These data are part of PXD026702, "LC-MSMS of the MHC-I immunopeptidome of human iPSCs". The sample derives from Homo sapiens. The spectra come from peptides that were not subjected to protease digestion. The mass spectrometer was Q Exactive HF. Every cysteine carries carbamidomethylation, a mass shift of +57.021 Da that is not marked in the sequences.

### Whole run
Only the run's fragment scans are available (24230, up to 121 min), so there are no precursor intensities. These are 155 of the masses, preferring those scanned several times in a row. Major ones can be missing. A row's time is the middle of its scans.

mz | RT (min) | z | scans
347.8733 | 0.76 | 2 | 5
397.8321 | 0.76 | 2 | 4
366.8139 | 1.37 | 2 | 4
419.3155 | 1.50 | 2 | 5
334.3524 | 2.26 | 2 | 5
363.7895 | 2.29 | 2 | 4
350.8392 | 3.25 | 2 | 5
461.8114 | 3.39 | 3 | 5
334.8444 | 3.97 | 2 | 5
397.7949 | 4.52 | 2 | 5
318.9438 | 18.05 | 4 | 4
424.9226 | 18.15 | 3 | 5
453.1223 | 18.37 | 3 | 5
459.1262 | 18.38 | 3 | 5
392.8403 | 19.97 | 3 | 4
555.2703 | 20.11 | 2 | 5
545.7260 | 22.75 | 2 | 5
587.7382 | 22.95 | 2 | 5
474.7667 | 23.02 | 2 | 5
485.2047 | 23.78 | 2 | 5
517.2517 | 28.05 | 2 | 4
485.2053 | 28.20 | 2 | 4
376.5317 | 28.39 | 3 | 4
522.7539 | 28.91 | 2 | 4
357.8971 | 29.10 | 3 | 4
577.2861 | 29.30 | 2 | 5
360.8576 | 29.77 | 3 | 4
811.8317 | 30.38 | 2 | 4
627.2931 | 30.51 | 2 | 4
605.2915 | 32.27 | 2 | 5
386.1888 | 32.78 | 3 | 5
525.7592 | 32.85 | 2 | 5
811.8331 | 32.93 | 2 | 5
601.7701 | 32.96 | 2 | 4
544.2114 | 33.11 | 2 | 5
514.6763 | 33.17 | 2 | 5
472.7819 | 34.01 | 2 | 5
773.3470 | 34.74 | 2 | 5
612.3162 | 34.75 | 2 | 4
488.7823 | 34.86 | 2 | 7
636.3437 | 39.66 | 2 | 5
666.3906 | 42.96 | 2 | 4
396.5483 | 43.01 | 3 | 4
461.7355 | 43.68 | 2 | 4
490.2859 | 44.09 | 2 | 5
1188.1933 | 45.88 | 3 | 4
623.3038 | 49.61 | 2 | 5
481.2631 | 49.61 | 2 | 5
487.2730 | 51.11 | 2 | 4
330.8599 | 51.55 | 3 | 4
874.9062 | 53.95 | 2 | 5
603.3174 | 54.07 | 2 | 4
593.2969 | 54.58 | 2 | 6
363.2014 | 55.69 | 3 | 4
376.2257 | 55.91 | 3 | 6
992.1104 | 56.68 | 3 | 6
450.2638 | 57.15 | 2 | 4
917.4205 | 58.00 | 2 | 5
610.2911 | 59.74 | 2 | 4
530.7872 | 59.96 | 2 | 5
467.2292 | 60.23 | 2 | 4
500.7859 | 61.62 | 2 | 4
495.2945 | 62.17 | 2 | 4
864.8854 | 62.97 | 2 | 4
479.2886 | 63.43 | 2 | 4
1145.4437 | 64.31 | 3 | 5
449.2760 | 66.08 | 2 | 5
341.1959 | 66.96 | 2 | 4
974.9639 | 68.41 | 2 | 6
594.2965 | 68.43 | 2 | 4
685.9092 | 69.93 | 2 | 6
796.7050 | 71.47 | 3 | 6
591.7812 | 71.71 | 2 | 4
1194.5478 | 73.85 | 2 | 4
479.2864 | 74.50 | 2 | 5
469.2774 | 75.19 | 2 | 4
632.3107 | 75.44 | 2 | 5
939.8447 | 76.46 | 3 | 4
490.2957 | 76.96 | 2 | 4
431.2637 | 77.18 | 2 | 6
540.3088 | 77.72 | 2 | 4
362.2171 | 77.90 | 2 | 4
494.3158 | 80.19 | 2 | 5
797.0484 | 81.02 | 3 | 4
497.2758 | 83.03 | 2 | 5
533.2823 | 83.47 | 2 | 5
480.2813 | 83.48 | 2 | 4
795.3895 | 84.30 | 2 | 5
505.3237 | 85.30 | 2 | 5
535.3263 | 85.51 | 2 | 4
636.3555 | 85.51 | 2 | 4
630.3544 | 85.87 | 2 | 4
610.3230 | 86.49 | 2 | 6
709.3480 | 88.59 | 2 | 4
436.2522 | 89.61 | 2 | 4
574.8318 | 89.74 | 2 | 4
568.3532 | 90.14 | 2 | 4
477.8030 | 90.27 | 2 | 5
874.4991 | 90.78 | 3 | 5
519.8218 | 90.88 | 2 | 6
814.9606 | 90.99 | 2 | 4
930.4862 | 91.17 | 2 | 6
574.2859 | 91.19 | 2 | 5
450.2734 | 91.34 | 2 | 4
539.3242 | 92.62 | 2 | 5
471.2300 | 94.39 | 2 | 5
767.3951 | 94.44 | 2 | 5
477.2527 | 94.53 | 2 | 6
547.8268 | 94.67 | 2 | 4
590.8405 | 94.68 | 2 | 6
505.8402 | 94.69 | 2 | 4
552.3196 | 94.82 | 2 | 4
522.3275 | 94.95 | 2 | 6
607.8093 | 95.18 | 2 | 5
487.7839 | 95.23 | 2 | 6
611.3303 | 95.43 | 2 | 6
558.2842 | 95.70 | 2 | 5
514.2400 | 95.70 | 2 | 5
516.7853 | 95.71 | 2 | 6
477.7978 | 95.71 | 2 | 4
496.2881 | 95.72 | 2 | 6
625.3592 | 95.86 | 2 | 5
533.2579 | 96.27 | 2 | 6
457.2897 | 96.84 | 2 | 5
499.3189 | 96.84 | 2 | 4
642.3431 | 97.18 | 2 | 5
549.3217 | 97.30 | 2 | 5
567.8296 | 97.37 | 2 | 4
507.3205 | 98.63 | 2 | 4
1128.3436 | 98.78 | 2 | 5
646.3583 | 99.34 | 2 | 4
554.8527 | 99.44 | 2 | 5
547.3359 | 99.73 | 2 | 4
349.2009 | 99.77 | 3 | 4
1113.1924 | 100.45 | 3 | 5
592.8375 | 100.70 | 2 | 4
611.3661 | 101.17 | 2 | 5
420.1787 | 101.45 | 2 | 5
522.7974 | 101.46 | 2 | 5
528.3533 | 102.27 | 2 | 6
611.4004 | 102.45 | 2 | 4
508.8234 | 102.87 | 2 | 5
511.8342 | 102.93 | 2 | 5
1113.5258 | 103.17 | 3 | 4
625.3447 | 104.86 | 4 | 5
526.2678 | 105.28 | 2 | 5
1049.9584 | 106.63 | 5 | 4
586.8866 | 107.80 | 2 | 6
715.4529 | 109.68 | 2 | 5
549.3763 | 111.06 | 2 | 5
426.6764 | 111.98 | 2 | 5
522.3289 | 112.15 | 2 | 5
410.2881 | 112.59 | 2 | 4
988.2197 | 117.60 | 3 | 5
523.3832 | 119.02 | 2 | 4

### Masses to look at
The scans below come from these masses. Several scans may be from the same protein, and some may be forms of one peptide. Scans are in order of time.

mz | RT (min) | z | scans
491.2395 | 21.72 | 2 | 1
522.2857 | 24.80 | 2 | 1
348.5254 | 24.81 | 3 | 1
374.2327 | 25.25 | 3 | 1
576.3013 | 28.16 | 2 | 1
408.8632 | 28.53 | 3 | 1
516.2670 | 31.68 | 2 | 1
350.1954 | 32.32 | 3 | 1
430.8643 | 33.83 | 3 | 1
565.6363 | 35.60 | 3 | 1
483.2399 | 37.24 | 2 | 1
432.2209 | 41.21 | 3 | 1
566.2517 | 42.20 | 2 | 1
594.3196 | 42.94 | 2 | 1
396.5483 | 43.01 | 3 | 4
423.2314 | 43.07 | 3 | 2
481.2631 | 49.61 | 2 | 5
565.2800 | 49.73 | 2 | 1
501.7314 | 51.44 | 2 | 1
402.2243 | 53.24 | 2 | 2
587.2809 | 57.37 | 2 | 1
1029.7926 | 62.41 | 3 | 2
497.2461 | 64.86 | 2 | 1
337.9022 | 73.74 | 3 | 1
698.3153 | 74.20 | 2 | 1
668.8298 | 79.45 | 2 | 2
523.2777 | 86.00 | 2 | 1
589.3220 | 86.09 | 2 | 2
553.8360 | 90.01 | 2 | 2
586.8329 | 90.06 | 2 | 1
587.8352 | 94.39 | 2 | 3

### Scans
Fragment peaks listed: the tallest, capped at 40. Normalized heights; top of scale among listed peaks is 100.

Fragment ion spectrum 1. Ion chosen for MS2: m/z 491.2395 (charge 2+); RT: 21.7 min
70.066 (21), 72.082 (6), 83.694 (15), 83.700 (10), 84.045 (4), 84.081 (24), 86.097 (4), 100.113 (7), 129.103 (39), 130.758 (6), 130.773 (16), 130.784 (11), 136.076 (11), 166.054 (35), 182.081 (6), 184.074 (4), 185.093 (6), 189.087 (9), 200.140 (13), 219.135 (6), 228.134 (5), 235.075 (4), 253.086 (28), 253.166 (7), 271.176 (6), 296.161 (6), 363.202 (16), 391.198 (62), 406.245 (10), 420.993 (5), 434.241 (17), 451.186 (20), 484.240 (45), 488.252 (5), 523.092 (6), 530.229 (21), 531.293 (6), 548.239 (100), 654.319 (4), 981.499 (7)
Candidate peptides:
  AKAYPPTSM(+15.99): 99%
From: NAD(P)H-hydrate epimerase (NAXE, Q8NCW5)
What each peak is: 548.239: y(5), 484.240: y(5)-CH4SO, 166.054: y(1), 253.086: y(2), 84.081: imm. K-NH3, 530.229: y(5)-H2O, 70.066: imm. P, 451.186: y(4), 434.241: b(4), 363.202: internal KAY, 200.140: b(2), 136.076: imm. Y, 406.245: a(4), 189.087: y(2)-CH4SO, 253.166: b(3)-H2O, 296.161: internal PPT, 271.176: b(3), 531.293: b(5), 235.075: y(2)-H2O

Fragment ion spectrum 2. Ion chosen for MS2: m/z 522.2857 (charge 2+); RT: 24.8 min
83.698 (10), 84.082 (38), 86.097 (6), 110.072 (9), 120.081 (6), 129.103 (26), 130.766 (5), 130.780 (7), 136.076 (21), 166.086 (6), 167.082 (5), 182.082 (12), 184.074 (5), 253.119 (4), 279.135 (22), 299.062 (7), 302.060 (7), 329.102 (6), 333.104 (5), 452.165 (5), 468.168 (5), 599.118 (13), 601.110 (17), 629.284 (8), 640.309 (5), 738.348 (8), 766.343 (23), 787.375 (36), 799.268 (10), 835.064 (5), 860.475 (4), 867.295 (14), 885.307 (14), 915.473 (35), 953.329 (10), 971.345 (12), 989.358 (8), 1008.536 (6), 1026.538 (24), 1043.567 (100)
Candidate peptides:
  KKFRSGSSF: 99%
From: Phosphatidylinositol 4-phosphate 5-kinase type-1 alpha (PIP5K1A, Q99755)
What each peak is: 1043.567: precursor, 84.082: imm. K-NH3, 787.375: y(7), 915.473: y(8), 120.081: imm. F, 166.086: y(1), 640.309: y(6), 860.475: b(8)-H2O, 253.119: y(2)

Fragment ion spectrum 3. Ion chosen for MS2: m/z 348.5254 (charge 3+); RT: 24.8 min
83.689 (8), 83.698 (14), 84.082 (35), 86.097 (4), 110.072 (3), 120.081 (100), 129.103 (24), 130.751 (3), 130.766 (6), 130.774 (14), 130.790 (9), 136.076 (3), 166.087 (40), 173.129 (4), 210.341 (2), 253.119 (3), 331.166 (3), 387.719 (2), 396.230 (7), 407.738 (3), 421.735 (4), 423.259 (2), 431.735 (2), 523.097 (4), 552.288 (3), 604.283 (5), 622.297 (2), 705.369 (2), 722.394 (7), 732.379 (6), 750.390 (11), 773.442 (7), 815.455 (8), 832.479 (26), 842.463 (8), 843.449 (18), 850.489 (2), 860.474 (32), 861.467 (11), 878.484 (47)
Candidate peptides:
  KKFRSGSSF: 90%
From: Phosphatidylinositol 4-phosphate 5-kinase type-1 alpha (PIP5K1A, Q99755)
What each peak is: 120.081: imm. F, 878.484: b(8), 166.087: y(1), 84.082: imm. K-NH3, 860.474: b(8)-H2O, 129.103: b(2)++, 861.467: b(8)-NH3, 773.442: b(7)-H2O, 396.230: b(7)++, 253.119: y(2), 850.489: a(8), 622.297: y(6)-H2O, 387.719: b(7)-NH3++

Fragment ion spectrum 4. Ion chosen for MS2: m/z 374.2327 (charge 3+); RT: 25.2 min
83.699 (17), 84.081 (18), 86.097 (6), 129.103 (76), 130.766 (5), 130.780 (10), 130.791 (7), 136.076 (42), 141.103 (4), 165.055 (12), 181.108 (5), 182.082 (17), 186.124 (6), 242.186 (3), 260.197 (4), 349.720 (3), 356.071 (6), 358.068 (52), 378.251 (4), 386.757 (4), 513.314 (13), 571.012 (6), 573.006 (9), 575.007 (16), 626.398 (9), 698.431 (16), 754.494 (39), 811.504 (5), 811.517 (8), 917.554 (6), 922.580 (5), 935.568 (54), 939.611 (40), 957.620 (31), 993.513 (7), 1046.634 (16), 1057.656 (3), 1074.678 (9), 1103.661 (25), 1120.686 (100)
Candidate peptides:
  GKIRKDLKY: 99%
From: WD40 repeat-containing protein SMU1 (SMU1, Q2TAY7)
What each peak is: 1120.686: precursor, 935.568: y(7), 136.076: imm. Y, 939.611: b(8), 84.081: imm. K-NH3, 182.082: y(1), 698.431: b(6), 1046.634: y(8)-NH3, 513.314: internal IRKD, 811.517: b(7), 186.124: b(2), 917.554: y(7)-H2O, 86.097: imm. L/I, 922.580: b(8)-NH3, 141.103: b(3)-H2O++, 349.720: b(6)++

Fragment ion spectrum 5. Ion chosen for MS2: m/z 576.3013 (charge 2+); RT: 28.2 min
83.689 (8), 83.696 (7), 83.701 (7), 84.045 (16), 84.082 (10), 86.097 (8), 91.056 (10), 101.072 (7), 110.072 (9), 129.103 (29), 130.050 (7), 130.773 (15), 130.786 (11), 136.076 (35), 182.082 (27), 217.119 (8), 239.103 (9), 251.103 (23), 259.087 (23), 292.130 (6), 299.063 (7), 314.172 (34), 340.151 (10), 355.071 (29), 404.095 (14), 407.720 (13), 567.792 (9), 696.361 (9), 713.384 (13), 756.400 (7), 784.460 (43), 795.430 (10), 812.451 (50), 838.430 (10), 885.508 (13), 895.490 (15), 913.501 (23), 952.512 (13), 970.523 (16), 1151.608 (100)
Candidate peptides:
  RKHYQVTGY: 99%
From: Protein O-mannosyl-transferase 2 (POMT2, Q9UKY4)
What each peak is: 812.451: b(6), 784.460: a(6), 136.076: imm. Y, 182.082: y(1), 913.501: b(7), 970.523: b(8), 84.045: imm. Q-NH3, 895.490: b(7)-H2O, 952.512: b(8)-H2O, 885.508: a(7), 713.384: b(5), 84.082: imm. K-NH3, 795.430: b(6)-NH3, 340.151: y(3), 567.792: precursor-NH3++, 110.072: imm. H, 696.361: b(5)-NH3, 239.103: y(2), 101.072: imm. Q

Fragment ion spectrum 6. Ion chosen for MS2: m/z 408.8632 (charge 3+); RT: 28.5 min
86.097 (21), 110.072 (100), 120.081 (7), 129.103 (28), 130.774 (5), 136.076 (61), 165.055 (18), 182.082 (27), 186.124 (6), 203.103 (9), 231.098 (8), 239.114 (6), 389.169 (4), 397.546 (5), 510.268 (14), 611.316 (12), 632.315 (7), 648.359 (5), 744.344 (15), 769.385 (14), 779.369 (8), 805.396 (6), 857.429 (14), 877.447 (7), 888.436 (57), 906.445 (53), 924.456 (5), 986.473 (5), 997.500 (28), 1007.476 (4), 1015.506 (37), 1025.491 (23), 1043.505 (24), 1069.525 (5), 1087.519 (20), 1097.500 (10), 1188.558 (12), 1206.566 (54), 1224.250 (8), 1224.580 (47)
Candidate peptides:
  HTELPRGDHY: 99%
From: Bone morphogenetic protein receptor type-2 (BMPR2, Q13873)
What each peak is: 110.072: imm. H, 136.076: imm. Y, 888.436: b(8)-H2O, 906.445: b(8), 1224.580: precursor, 1015.506: a(9), 182.082: y(1), 1043.505: b(9), 1025.491: b(9)-H2O, 86.097: imm. L/I, 1087.519: y(9), 744.344: y(6), 857.429: y(7), 203.103: internal TE-CO, 231.098: internal TE, 239.114: b(2), 986.473: y(8)

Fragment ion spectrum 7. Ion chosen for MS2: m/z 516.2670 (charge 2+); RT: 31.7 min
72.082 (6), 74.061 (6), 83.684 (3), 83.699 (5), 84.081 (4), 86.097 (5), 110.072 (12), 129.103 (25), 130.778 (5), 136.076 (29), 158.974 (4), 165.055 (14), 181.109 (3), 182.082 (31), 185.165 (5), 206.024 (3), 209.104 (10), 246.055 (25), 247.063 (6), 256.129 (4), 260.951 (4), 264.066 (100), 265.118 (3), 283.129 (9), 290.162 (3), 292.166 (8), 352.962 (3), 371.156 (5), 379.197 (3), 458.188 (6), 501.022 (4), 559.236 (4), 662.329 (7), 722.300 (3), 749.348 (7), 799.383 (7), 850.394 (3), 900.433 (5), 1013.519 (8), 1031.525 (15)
Candidate peptides:
  HAVGPEAHTI: 90%
From: BMP-2-inducible protein kinase (BMP2K, Q9NSY1)
What each peak is: 1031.525: precursor, 110.072: imm. H, 209.104: b(2), 662.329: b(7), 799.383: b(8), 74.061: imm. T, 72.082: imm. V, 86.097: imm. L/I, 900.433: b(9), 290.162: b(3)-H2O, 181.109: a(2)

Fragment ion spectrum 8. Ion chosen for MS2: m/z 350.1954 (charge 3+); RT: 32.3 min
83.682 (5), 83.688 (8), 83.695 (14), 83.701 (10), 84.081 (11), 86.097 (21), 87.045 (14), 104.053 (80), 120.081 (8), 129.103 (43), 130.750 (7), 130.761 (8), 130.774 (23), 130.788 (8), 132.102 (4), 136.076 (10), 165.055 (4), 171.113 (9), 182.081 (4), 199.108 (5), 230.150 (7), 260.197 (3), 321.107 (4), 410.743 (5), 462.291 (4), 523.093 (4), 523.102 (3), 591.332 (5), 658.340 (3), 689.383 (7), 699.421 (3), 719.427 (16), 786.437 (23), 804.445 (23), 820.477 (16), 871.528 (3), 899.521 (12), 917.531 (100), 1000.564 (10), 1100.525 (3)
Candidate peptides:
  MPTKETTKL: 99%
From: Mitotic checkpoint serine/threonine-protein kinase BUB1 beta (BUB1B, O60566)
What each peak is: 917.531: y(8), 104.053: imm. M, 86.097: imm. L/I, 719.427: y(6), 820.477: y(7), 899.521: y(8)-H2O, 84.081: imm. K-NH3, 171.113: internal PT-CO, 230.150: internal TK, 591.332: y(5), 410.743: y(7)++, 199.108: internal PT, 132.102: y(1), 462.291: y(4), 658.340: internal PTKETT, 260.197: y(2)

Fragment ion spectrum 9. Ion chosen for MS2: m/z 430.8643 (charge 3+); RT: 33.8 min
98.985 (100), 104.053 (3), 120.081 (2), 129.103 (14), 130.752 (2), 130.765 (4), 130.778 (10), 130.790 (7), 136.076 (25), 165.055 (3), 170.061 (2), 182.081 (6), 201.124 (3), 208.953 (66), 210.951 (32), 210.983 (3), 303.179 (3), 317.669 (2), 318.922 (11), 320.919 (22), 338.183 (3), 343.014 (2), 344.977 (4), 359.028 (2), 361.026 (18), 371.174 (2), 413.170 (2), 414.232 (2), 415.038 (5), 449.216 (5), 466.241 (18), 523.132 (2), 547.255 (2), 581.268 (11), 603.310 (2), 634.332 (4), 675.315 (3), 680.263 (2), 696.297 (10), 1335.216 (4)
Candidate peptides:
  YKMTADDQRY: 99%
From: PMS1 protein homolog 1 (PMS1, P54277)
What each peak is: 136.076: imm. Y, 466.241: y(3), 581.268: y(4), 696.297: y(5), 182.081: y(1), 449.216: y(3)-NH3, 104.053: imm. M, 338.183: y(2)

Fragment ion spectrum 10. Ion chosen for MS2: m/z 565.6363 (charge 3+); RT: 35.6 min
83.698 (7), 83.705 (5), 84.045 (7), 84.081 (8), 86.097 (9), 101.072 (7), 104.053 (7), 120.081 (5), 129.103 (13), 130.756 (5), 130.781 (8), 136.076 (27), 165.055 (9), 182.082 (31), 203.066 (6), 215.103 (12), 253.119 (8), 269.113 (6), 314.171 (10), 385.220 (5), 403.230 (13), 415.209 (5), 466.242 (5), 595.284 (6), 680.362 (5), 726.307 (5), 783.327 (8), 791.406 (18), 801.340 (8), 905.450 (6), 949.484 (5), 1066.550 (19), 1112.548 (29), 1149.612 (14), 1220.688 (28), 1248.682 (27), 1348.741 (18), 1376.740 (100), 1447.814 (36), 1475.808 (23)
Candidate peptides:
  KRGSYRGGSISVQVNS: 90%
From: Nucleolar and coiled-body phosphoprotein 1 (NOLC1, Q14978)
What each peak is: 1376.740: b(13), 1447.814: a(14), 1220.688: a(12), 1248.682: b(12), 136.076: imm. Y, 1475.808: b(14), 1348.741: a(13), 1149.612: b(11), 86.097: imm. L/I, 84.081: imm. K-NH3, 101.072: imm. Q, 84.045: imm. Q-NH3, 203.066: y(2)-NH3, 466.242: b(9)-H2O++, 680.362: b(13)-NH3++

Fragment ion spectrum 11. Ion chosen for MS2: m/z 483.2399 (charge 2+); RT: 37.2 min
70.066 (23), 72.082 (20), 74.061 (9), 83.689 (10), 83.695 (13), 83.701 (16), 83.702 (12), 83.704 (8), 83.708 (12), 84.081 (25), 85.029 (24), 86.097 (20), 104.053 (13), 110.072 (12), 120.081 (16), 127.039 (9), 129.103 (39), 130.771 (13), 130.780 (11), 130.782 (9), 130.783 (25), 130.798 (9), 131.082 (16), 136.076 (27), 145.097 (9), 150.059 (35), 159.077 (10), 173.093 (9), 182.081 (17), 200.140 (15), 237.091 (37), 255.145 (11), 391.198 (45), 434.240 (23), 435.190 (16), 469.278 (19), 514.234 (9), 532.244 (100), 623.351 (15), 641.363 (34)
Relative to scan 1, the neutral mass is about 16.00 Da lighter. Shared peaks include scan 1's b(2) and b(4). Moved by the same mass: scan 1's y(1) to 150.059, y(2) to 237.091, y(4) to 435.190, y(5) to 532.244.
Candidate peptides:
  AKAYPPTSM: 98%
From: NAD(P)H-hydrate epimerase (NAXE, Q8NCW5)
What each peak is: 532.244: y(5), 237.091: y(2), 150.059: y(1), 136.076: imm. Y, 84.081: imm. K-NH3, 434.240: b(4), 70.066: imm. P, 435.190: y(4), 200.140: b(2), 104.053: imm. M, 74.061: imm. T, 514.234: y(5)-H2O

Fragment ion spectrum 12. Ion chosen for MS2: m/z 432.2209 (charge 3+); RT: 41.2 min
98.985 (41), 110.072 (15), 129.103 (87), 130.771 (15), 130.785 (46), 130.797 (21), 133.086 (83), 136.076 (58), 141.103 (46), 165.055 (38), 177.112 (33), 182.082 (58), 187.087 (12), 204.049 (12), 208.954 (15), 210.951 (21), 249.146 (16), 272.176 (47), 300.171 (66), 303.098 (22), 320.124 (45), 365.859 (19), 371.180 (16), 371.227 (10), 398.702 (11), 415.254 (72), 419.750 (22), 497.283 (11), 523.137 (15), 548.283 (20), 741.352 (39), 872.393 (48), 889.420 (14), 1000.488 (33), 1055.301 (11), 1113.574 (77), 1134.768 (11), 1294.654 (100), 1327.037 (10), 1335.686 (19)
Candidate peptides:
  RKPDEDMKLY: 99%
From: Nuclear pore complex protein Nup98-Nup96 (NUP98, P52948)
What each peak is: 1294.654: precursor, 1113.574: b(9), 182.082: y(1), 136.076: imm. Y, 872.393: b(7), 741.352: b(6), 1000.488: b(8), 548.283: b(9)-H2O++, 371.180: b(6)++, 249.146: b(4)++, 497.283: b(4)

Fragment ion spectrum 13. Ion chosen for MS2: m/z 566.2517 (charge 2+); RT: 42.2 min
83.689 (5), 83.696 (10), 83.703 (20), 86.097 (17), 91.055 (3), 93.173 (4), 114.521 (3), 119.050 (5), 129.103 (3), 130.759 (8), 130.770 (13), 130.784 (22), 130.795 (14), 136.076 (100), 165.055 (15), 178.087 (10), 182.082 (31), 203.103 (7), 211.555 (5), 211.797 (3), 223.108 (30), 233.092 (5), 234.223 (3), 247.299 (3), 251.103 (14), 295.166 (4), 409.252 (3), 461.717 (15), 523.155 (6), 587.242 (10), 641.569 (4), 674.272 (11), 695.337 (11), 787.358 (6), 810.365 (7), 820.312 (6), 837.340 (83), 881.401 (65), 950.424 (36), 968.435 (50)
Candidate peptides:
  YSADREDLY: 99%
From: Pre-mRNA-processing-splicing factor 8 (PRPF8, Q6P2Q9)
What each peak is: 136.076: imm. Y, 837.340: b(7), 881.401: y(7), 968.435: y(8), 950.424: b(8), 182.082: y(1), 223.108: a(2), 86.097: imm. L/I, 251.103: b(2), 695.337: y(5), 810.365: y(6), 820.312: b(7)-NH3, 233.092: b(2)-H2O, 295.166: y(2)

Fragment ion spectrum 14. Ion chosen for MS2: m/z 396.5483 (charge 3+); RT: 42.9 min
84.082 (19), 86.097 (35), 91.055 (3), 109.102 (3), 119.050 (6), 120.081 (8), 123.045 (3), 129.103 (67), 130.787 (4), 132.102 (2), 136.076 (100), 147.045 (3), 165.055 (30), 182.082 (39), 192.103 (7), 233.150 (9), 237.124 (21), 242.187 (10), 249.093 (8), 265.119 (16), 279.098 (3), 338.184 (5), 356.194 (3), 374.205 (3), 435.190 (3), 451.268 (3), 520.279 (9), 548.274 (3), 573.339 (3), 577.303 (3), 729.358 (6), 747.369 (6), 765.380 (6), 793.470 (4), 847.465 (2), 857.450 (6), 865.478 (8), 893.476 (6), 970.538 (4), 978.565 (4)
Candidate peptides:
  IKYDLKGSTY: 90%
From: Phosphatidylinositol 4-phosphate 5-kinase type-1 alpha (PIP5K1A, Q99755) (or a close relative)
What each peak is: 136.076: imm. Y, 182.082: y(1), 86.097: imm. L/I, 84.082: imm. K-NH3, 265.119: y(2)-H2O, 242.187: b(2), 520.279: b(4), 765.380: y(7)-H2O, 279.098: internal YD, 374.205: internal KGST

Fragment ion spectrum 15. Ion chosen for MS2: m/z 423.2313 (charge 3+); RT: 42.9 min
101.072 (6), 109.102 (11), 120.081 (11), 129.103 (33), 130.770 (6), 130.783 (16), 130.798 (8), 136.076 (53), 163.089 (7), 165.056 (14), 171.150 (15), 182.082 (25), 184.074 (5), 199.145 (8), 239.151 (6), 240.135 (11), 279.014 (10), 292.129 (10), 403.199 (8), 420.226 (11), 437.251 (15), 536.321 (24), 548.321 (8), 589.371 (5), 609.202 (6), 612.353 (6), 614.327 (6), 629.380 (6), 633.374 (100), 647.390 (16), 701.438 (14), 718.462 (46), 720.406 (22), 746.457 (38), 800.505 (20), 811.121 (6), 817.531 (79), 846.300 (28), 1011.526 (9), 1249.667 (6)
Candidate peptides:
  QKYQSPVRVY: 99%
From: SEC14-like protein 1 (SEC14L1, Q92503)
What each peak is: 633.374: y(5), 136.076: imm. Y, 182.082: y(1), 536.321: y(4), 720.406: y(6), 437.251: y(3), 420.226: b(3), 240.135: b(2)-NH3, 1011.526: y(8), 403.199: b(3)-NH3, 239.151: b(2)-H2O, 101.072: a(1)

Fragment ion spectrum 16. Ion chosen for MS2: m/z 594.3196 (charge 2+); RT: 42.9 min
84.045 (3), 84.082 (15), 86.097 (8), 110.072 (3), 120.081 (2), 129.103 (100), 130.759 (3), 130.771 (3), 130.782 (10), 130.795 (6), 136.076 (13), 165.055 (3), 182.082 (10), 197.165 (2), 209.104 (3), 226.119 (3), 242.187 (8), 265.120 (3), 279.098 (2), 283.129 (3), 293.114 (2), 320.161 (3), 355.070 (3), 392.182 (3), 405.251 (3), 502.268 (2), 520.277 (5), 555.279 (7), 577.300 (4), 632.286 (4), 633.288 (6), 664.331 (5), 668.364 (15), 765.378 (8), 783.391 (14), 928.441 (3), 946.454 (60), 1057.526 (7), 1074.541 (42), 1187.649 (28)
The same neutral mass as scan 14, at another charge and at about the same time. Shared peaks include scan 14's b(2), b(4) and y(1).
Candidate peptides:
  IKYDLKGSTY: 99%
From: Phosphatidylinositol 4-phosphate 5-kinase type-1 alpha (PIP5K1A, Q99755) (or a close relative)
What each peak is: 946.454: y(8), 1074.541: y(9), 84.082: imm. K-NH3, 668.364: y(6), 783.391: y(7), 136.076: imm. Y, 182.082: y(1), 86.097: imm. L/I, 765.378: y(7)-H2O, 242.187: b(2), 555.279: y(5), 1057.526: y(9)-NH3, 520.277: b(4), 265.120: y(2)-H2O, 405.251: b(3), 392.182: internal YDL, 283.129: y(2), 928.441: y(8)-H2O, 279.098: internal YD, 502.268: b(4)-H2O

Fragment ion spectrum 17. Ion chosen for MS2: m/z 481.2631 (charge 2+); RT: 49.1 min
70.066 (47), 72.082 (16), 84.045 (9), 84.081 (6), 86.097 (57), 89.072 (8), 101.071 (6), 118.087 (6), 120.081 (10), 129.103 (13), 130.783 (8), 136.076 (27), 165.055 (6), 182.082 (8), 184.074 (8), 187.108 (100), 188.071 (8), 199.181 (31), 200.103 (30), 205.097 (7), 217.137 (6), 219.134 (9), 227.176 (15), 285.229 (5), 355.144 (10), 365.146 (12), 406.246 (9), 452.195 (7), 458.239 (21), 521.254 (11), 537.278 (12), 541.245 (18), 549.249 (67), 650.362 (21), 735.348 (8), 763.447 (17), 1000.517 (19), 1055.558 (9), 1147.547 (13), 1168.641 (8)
Candidate peptides:
  LLPPPPCPA: 90%
From: Plasma alpha-L-fucosidase (FUCA2, Q9BTY2) (or a close relative)
What each peak is: 187.108: y(2), 549.249: internal PPPPC, 86.097: imm. L/I, 70.066: imm. P, 199.181: a(2), 541.245: y(5), 227.176: b(2), 355.144: internal PPC, 735.348: y(7), 452.195: internal PPPC

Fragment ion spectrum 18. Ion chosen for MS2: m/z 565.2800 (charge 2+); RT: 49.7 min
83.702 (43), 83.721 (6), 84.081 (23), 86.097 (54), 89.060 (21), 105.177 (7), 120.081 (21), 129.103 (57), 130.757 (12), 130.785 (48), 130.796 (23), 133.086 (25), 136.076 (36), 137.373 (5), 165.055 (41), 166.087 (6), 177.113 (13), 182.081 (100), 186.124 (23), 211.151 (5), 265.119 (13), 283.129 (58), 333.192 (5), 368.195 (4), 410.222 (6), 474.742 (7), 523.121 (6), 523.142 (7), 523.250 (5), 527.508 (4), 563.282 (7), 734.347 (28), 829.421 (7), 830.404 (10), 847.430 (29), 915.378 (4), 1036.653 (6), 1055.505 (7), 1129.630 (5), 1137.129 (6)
Candidate peptides:
  GKFTEGNITY: 99%
From: Zinc finger CCCH-type antiviral protein 1 (ZC3HAV1, Q7Z2W4)
What each peak is: 182.081: y(1), 283.129: y(2), 86.097: imm. L/I, 136.076: imm. Y, 847.430: b(8), 734.347: b(7), 84.081: imm. K-NH3, 186.124: b(2), 120.081: imm. F, 265.119: y(2)-H2O, 830.404: b(8)-NH3, 563.282: b(5), 829.421: b(8)-H2O, 474.742: b(9)++, 1055.505: y(9)-NH3, 333.192: b(3)

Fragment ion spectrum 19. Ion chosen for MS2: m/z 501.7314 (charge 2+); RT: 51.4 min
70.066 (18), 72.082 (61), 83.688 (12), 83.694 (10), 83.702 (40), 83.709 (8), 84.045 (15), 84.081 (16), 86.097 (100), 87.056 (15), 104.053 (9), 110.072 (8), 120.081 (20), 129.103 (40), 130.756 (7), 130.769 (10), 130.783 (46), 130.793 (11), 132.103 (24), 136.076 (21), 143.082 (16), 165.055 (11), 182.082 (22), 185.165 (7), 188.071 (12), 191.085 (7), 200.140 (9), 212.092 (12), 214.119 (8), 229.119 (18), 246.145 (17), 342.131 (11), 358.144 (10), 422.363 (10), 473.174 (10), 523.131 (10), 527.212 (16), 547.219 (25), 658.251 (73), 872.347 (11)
Candidate peptides:
  MPEDGQVNI: 99%
From: Leucine-zipper-like transcriptional regulator 1 (LZTR1, Q8N653)
What each peak is: 86.097: imm. L/I, 658.251: b(6), 72.082: imm. V, 132.103: y(1), 70.066: imm. P, 229.119: y(2)-NH3, 246.145: y(2), 527.212: internal PEDGQ, 87.056: imm. N, 84.045: imm. E-H2O, 342.131: internal PED, 358.144: b(3), 473.174: b(4), 104.053: imm. M, 214.119: internal VN

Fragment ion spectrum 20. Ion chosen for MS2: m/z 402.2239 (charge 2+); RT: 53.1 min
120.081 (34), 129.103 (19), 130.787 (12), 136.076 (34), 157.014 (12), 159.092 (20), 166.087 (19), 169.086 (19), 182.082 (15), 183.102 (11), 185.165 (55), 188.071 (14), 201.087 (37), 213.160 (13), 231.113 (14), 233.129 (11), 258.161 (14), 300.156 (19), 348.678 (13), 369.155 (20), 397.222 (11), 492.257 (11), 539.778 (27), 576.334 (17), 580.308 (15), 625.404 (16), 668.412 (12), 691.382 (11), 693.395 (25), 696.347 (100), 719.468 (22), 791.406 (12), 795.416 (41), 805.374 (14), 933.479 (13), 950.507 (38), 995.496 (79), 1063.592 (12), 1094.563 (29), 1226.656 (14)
Candidate peptides: none found

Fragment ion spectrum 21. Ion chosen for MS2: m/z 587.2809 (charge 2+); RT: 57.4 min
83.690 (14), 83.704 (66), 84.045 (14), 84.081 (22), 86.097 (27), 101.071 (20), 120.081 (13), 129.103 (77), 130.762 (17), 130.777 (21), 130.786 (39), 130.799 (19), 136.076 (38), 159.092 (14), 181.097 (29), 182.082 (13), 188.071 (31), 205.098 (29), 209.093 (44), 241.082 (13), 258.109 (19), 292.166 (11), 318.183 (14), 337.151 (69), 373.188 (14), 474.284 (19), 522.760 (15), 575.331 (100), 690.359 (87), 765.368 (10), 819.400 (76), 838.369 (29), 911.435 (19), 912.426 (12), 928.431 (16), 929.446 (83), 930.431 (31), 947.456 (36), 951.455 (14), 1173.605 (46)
Candidate peptides:
  EPQEDTRLW: 99%
From: Ubiquitin carboxyl-terminal hydrolase 11 (USP11, P51784)
What each peak is: 575.331: y(4), 690.359: y(5), 929.446: y(7)-H2O, 819.400: y(6), 337.151: b(3)-H2O, 209.093: b(2)-H2O, 947.456: y(7), 930.431: y(7)-NH3, 205.098: y(1), 838.369: b(7)-H2O, 86.097: imm. L/I, 101.071: imm. Q, 258.109: internal QE, 474.284: y(3), 522.760: y(8)++, 84.045: imm. E-H2O, 159.092: imm. W, 951.455: b(8)-H2O, 318.183: y(2)

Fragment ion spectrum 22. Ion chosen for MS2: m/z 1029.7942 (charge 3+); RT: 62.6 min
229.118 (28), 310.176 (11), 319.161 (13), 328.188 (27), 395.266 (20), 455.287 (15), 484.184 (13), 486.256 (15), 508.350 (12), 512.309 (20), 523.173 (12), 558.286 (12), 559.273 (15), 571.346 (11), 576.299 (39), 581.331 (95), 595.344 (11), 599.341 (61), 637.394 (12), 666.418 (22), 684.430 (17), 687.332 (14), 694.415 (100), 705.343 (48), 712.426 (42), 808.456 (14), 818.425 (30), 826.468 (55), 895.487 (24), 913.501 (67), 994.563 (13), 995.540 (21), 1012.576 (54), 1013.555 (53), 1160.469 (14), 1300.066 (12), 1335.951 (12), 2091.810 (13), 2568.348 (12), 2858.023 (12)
Candidate peptides: not identified

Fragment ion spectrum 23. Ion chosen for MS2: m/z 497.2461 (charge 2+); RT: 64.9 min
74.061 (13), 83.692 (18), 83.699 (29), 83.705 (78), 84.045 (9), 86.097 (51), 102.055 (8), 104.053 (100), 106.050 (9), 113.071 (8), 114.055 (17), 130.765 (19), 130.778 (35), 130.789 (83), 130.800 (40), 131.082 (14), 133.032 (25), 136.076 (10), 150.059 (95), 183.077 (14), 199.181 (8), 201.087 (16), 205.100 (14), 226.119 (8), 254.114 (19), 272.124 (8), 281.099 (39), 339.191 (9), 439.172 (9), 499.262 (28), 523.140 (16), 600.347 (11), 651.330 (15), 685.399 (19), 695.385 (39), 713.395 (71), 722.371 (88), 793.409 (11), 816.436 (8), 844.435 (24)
Candidate peptides:
  (+42.01)-ASAARLTMM: 99%
From: E3 ubiquitin-protein ligase TRIM21 (TRIM21, P19474)
What each peak is: 104.053: imm. M, 150.059: y(1), 722.371: y(6), 713.395: b(7), 86.097: imm. L/I, 695.385: b(7)-H2O, 281.099: y(2), 499.262: b(5), 844.435: b(8), 254.114: b(3)-H2O, 685.399: a(7), 114.055: b(1), 201.087: b(2), 651.330: y(5), 183.077: b(2)-H2O, 74.061: imm. T, 793.409: y(7), 272.124: b(3), 816.436: a(8)

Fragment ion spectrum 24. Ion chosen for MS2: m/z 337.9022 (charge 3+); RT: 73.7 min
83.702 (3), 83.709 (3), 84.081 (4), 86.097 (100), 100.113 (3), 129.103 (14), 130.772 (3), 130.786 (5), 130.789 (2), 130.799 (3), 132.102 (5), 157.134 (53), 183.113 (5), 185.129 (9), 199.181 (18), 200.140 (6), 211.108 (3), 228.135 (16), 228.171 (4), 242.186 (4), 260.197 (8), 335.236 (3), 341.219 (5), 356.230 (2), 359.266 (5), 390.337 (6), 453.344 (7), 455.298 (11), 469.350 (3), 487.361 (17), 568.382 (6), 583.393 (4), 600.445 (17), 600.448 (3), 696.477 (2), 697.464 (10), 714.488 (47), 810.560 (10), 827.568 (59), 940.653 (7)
Candidate peptides:
  ALLNIKVKL: 99%
From: Keratin, type I cytoskeletal 18 (KRT18, P05783) (or a close relative)
What each peak is: 86.097: imm. L/I, 827.568: y(7), 157.134: a(2), 714.488: y(6), 487.361: y(4), 600.445: y(5), 228.135: internal LN, 455.298: internal NIKV, 697.464: y(6)-NH3, 185.129: b(2), 260.197: y(2), 940.653: y(8), 200.140: internal LN-CO, 132.102: y(1), 341.219: internal LLN, 359.266: y(3), 242.186: y(2)-H2O, 228.171: internal KV, 84.081: imm. K-NH3, 469.350: y(4)-H2O, 356.230: internal NIK

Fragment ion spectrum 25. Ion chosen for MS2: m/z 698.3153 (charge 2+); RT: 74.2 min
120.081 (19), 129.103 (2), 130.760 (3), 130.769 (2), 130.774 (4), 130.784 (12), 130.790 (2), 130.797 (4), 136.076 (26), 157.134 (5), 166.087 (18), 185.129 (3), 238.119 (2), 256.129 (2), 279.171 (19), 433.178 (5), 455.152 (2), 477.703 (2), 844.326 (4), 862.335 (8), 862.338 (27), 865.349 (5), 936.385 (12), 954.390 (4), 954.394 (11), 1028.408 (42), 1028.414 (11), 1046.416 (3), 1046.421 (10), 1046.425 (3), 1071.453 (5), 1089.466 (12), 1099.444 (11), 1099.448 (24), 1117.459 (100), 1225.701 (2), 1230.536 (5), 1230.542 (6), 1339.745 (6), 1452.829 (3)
Candidate peptides:
  YPFHDSDPSALF: 90%
From: Tribbles homolog 1 (TRIB1, Q96RU8)
What each peak is: 1117.459: b(10), 1028.408: b(9)-H2O, 862.338: b(7), 136.076: imm. Y, 1099.448: b(10)-H2O, 279.171: y(2), 120.081: imm. F, 166.087: y(1), 1089.466: a(10), 1046.421: b(9), 1230.542: b(11), 157.134: internal AL-CO, 844.326: b(7)-H2O, 185.129: internal AL, 455.152: internal HDSD, 256.129: internal PSA, 238.119: internal PSA-H2O

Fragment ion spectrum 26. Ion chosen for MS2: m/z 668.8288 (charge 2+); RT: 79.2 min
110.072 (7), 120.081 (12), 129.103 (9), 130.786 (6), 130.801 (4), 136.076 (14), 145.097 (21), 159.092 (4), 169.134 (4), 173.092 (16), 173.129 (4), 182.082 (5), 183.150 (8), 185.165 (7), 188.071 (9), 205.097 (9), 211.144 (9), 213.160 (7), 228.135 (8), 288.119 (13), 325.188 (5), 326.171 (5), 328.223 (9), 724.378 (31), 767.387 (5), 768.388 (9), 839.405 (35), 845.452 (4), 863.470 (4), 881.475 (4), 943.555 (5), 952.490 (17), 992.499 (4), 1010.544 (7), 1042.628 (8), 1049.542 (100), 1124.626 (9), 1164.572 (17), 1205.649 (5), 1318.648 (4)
Candidate peptides:
  TADPLDYRLSW: 99%
From: Nuclear pore complex protein Nup98-Nup96 (NUP98, P52948)
What each peak is: 1049.542: y(8), 839.405: y(6), 724.378: y(5), 145.097: a(2), 952.490: y(7), 1164.572: y(9), 173.092: b(2), 136.076: imm. Y, 288.119: b(3), 211.144: internal PL, 205.097: y(1), 183.150: internal PL-CO, 326.171: internal DPL, 159.092: imm. W

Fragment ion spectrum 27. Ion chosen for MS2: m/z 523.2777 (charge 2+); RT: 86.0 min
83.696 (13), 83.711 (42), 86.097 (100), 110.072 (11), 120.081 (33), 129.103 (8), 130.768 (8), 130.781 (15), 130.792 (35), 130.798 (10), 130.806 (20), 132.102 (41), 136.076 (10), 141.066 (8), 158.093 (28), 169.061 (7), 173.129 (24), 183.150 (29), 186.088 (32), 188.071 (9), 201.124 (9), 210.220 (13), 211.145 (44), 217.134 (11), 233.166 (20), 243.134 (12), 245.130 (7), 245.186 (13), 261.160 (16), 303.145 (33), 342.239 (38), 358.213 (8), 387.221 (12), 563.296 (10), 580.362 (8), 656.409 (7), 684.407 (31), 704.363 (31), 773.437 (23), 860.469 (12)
Candidate peptides:
  NASPLFLHF: 99%
From: Tensin-3 (TNS3, Q68CZ2)
What each peak is: 86.097: imm. L/I, 303.145: y(2), 120.081: imm. F, 186.088: b(2), 158.093: a(2), 773.437: y(6), 387.221: y(6)++, 860.469: y(7), 110.072: imm. H, 563.296: y(4), 358.213: internal PLF, 169.061: b(2)-NH3

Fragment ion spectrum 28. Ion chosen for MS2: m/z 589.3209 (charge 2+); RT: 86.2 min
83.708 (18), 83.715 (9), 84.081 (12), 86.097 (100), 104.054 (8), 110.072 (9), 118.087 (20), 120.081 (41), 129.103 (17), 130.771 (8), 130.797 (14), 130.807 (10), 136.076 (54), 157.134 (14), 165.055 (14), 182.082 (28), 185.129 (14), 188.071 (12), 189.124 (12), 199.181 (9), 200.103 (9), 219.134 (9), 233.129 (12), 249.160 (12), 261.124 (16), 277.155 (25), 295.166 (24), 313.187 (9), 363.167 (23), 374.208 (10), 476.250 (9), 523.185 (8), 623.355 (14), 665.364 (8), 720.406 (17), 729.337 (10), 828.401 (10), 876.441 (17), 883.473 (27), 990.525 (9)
Candidate peptides:
  YKIAFPYLY: 95%
From: Pre-mRNA-processing-splicing factor 8 (PRPF8, Q6P2Q9)
What each peak is: 86.097: imm. L/I, 136.076: imm. Y, 120.081: imm. F, 182.082: y(1), 883.473: b(7), 277.155: y(2)-H2O, 295.166: y(2), 720.406: b(6), 261.124: internal PY, 623.355: b(5), 157.134: internal IA-CO, 185.129: internal IA, 233.129: internal PY-CO, 84.081: imm. K-NH3, 374.208: internal PYL

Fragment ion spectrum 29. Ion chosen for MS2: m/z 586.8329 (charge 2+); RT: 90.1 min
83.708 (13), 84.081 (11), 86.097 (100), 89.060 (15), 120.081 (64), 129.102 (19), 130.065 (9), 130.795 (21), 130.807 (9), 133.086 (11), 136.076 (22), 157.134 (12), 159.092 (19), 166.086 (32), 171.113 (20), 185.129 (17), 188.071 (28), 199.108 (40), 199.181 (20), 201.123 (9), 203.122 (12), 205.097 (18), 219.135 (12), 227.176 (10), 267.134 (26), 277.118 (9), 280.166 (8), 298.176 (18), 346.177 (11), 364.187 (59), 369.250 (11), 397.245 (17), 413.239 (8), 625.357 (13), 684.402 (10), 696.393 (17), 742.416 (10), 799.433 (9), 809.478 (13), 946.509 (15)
Candidate peptides:
  LALDPSLVPTF: 95%
From: DNA damage-inducible transcript 4 protein (DDIT4, Q9NX09)
What each peak is: 86.097: imm. L/I, 120.081: imm. F, 364.187: y(3), 199.108: internal PT, 166.086: y(1), 267.134: y(2), 171.113: internal PT-CO, 298.176: internal PSL, 397.245: internal PSLV, 185.129: b(2), 809.478: b(8), 157.134: a(2), 346.177: y(3)-H2O, 742.416: y(7)-H2O, 201.123: internal SL, 280.166: internal PSL-H2O, 413.239: b(4)

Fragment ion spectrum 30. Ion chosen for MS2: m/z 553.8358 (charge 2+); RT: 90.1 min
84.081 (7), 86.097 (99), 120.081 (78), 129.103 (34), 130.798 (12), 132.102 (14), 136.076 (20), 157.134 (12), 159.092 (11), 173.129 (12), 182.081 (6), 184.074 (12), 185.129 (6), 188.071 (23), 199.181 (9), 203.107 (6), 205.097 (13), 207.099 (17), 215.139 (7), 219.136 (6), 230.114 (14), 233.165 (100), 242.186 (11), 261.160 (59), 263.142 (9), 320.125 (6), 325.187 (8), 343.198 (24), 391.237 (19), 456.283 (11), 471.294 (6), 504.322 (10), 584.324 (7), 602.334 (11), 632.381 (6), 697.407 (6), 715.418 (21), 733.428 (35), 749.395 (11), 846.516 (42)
Candidate peptides:
  FLITQLKML: 99%
From: ATP synthase F(0) complex subunit 8 (MT-ATP8, P03928)
What each peak is: 233.165: a(2), 86.097: imm. L/I, 120.081: imm. F, 261.160: b(2), 846.516: y(7), 733.428: y(6), 343.198: internal ITQ, 715.418: y(6)-H2O, 391.237: y(3), 132.102: y(1), 230.114: internal TQ, 242.186: internal LK, 456.283: internal LITQ, 504.322: y(4), 263.142: y(2), 325.187: internal ITQ-H2O, 84.081: imm. K-NH3, 215.139: internal IT, 471.294: y(8)-H2O++, 632.381: y(5)

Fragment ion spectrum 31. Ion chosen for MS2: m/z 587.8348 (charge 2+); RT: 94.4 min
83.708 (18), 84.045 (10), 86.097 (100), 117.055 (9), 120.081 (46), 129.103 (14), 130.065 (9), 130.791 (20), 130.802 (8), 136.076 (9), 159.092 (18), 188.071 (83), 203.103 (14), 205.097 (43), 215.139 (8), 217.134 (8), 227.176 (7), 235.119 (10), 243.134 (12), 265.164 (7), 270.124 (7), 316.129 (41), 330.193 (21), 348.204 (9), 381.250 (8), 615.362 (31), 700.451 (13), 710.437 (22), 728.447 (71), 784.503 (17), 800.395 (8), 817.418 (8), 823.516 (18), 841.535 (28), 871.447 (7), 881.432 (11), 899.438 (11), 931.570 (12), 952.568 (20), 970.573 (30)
Candidate peptides:
  HPLPGLILEW: 99%
From: DNA polymerase theta (POLQ, O75417)
What each peak is: 86.097: imm. L/I, 728.447: b(7), 205.097: y(1), 316.129: y(2)-H2O, 615.362: b(6), 970.573: b(9), 841.535: b(8), 710.437: b(7)-H2O, 330.193: b(3)-H2O, 952.568: b(9)-H2O, 159.092: imm. W, 823.516: b(8)-H2O, 700.451: a(7), 243.134: internal LE, 235.119: b(2), 84.045: imm. E-H2O, 348.204: b(3), 381.250: internal LPGL, 215.139: internal LE-CO, 227.176: internal LI

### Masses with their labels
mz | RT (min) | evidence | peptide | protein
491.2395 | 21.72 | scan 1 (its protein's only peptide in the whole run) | AKAYPPTSM(+15.99) | NAXE (rests on one peptide)
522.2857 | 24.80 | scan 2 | KKFRSGSSF | PIP5K1A
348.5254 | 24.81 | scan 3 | KKFRSGSSF | PIP5K1A
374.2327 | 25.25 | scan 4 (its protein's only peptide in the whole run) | GKIRKDLKY | SMU1 (rests on one peptide)
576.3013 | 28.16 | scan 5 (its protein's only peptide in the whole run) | RKHYQVTGY | POMT2 (rests on one peptide)
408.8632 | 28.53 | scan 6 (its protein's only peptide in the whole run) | HTELPRGDHY | BMPR2 (rests on one peptide)
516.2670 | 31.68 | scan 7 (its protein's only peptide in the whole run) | HAVGPEAHTI | BMP2K (rests on one peptide)
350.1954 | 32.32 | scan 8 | MPTKETTKL | BUB1B
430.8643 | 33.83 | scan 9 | YKMTADDQRY | PMS1
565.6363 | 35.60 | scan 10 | KRGSYRGGSISVQVNS | NOLC1
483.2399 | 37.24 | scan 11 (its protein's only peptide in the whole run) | AKAYPPTSM | NAXE (rests on one peptide)
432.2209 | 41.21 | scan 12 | RKPDEDMKLY | NUP98
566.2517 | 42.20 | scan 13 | YSADREDLY | PRPF8
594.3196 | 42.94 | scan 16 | IKYDLKGSTY | PIP5K1A (or a close relative)
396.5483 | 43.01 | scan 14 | IKYDLKGSTY | PIP5K1A (or a close relative)
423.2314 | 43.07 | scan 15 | QKYQSPVRVY | SEC14L1
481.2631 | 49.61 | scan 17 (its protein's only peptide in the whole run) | LLPPPPCPA | FUCA2 (or a close relative) (rests on one peptide)
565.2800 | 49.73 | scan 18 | GKFTEGNITY | ZC3HAV1
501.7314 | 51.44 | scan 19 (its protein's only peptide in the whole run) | MPEDGQVNI | LZTR1 (rests on one peptide)
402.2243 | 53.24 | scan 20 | unknown | -
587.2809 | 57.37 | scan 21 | EPQEDTRLW | USP11
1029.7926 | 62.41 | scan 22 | unknown | -
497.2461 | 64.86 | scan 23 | (+42.01)-ASAARLTMM | TRIM21
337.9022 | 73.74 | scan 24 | ALLNIKVKL | KRT18 (or a close relative)
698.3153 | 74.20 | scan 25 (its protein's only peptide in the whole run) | YPFHDSDPSALF | TRIB1 (rests on one peptide)
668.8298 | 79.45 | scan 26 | TADPLDYRLSW | NUP98
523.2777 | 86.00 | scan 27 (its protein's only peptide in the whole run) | NASPLFLHF | TNS3 (rests on one peptide)
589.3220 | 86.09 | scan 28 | YKIAFPYLY | PRPF8
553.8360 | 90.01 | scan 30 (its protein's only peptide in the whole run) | FLITQLKML | MT-ATP8 (rests on one peptide)
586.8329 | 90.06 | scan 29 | LALDPSLVPTF | DDIT4
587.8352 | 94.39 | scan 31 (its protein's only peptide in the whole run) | HPLPGLILEW | POLQ (rests on one peptide)

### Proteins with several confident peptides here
- Scans 2, 3, 14 and 16: 2 peptides of Phosphatidylinositol 4-phosphate 5-kinase type-1 alpha (PIP5K1A, Q99755). These scans cover residues 256-265 and 461-469 of its 562 residues. 1 of the peptides could also come from a close relative.
- Scans 12 and 26: 2 peptides of Nuclear pore complex protein Nup98-Nup96 (NUP98, P52948). These scans cover residues 1206-1215 and 1516-1526 of its 1817 residues.
- Scans 13 and 28: 2 peptides of Pre-mRNA-processing-splicing factor 8 (PRPF8, Q6P2Q9). These scans cover residues 312-320 and 2326-2334 of its 2335 residues.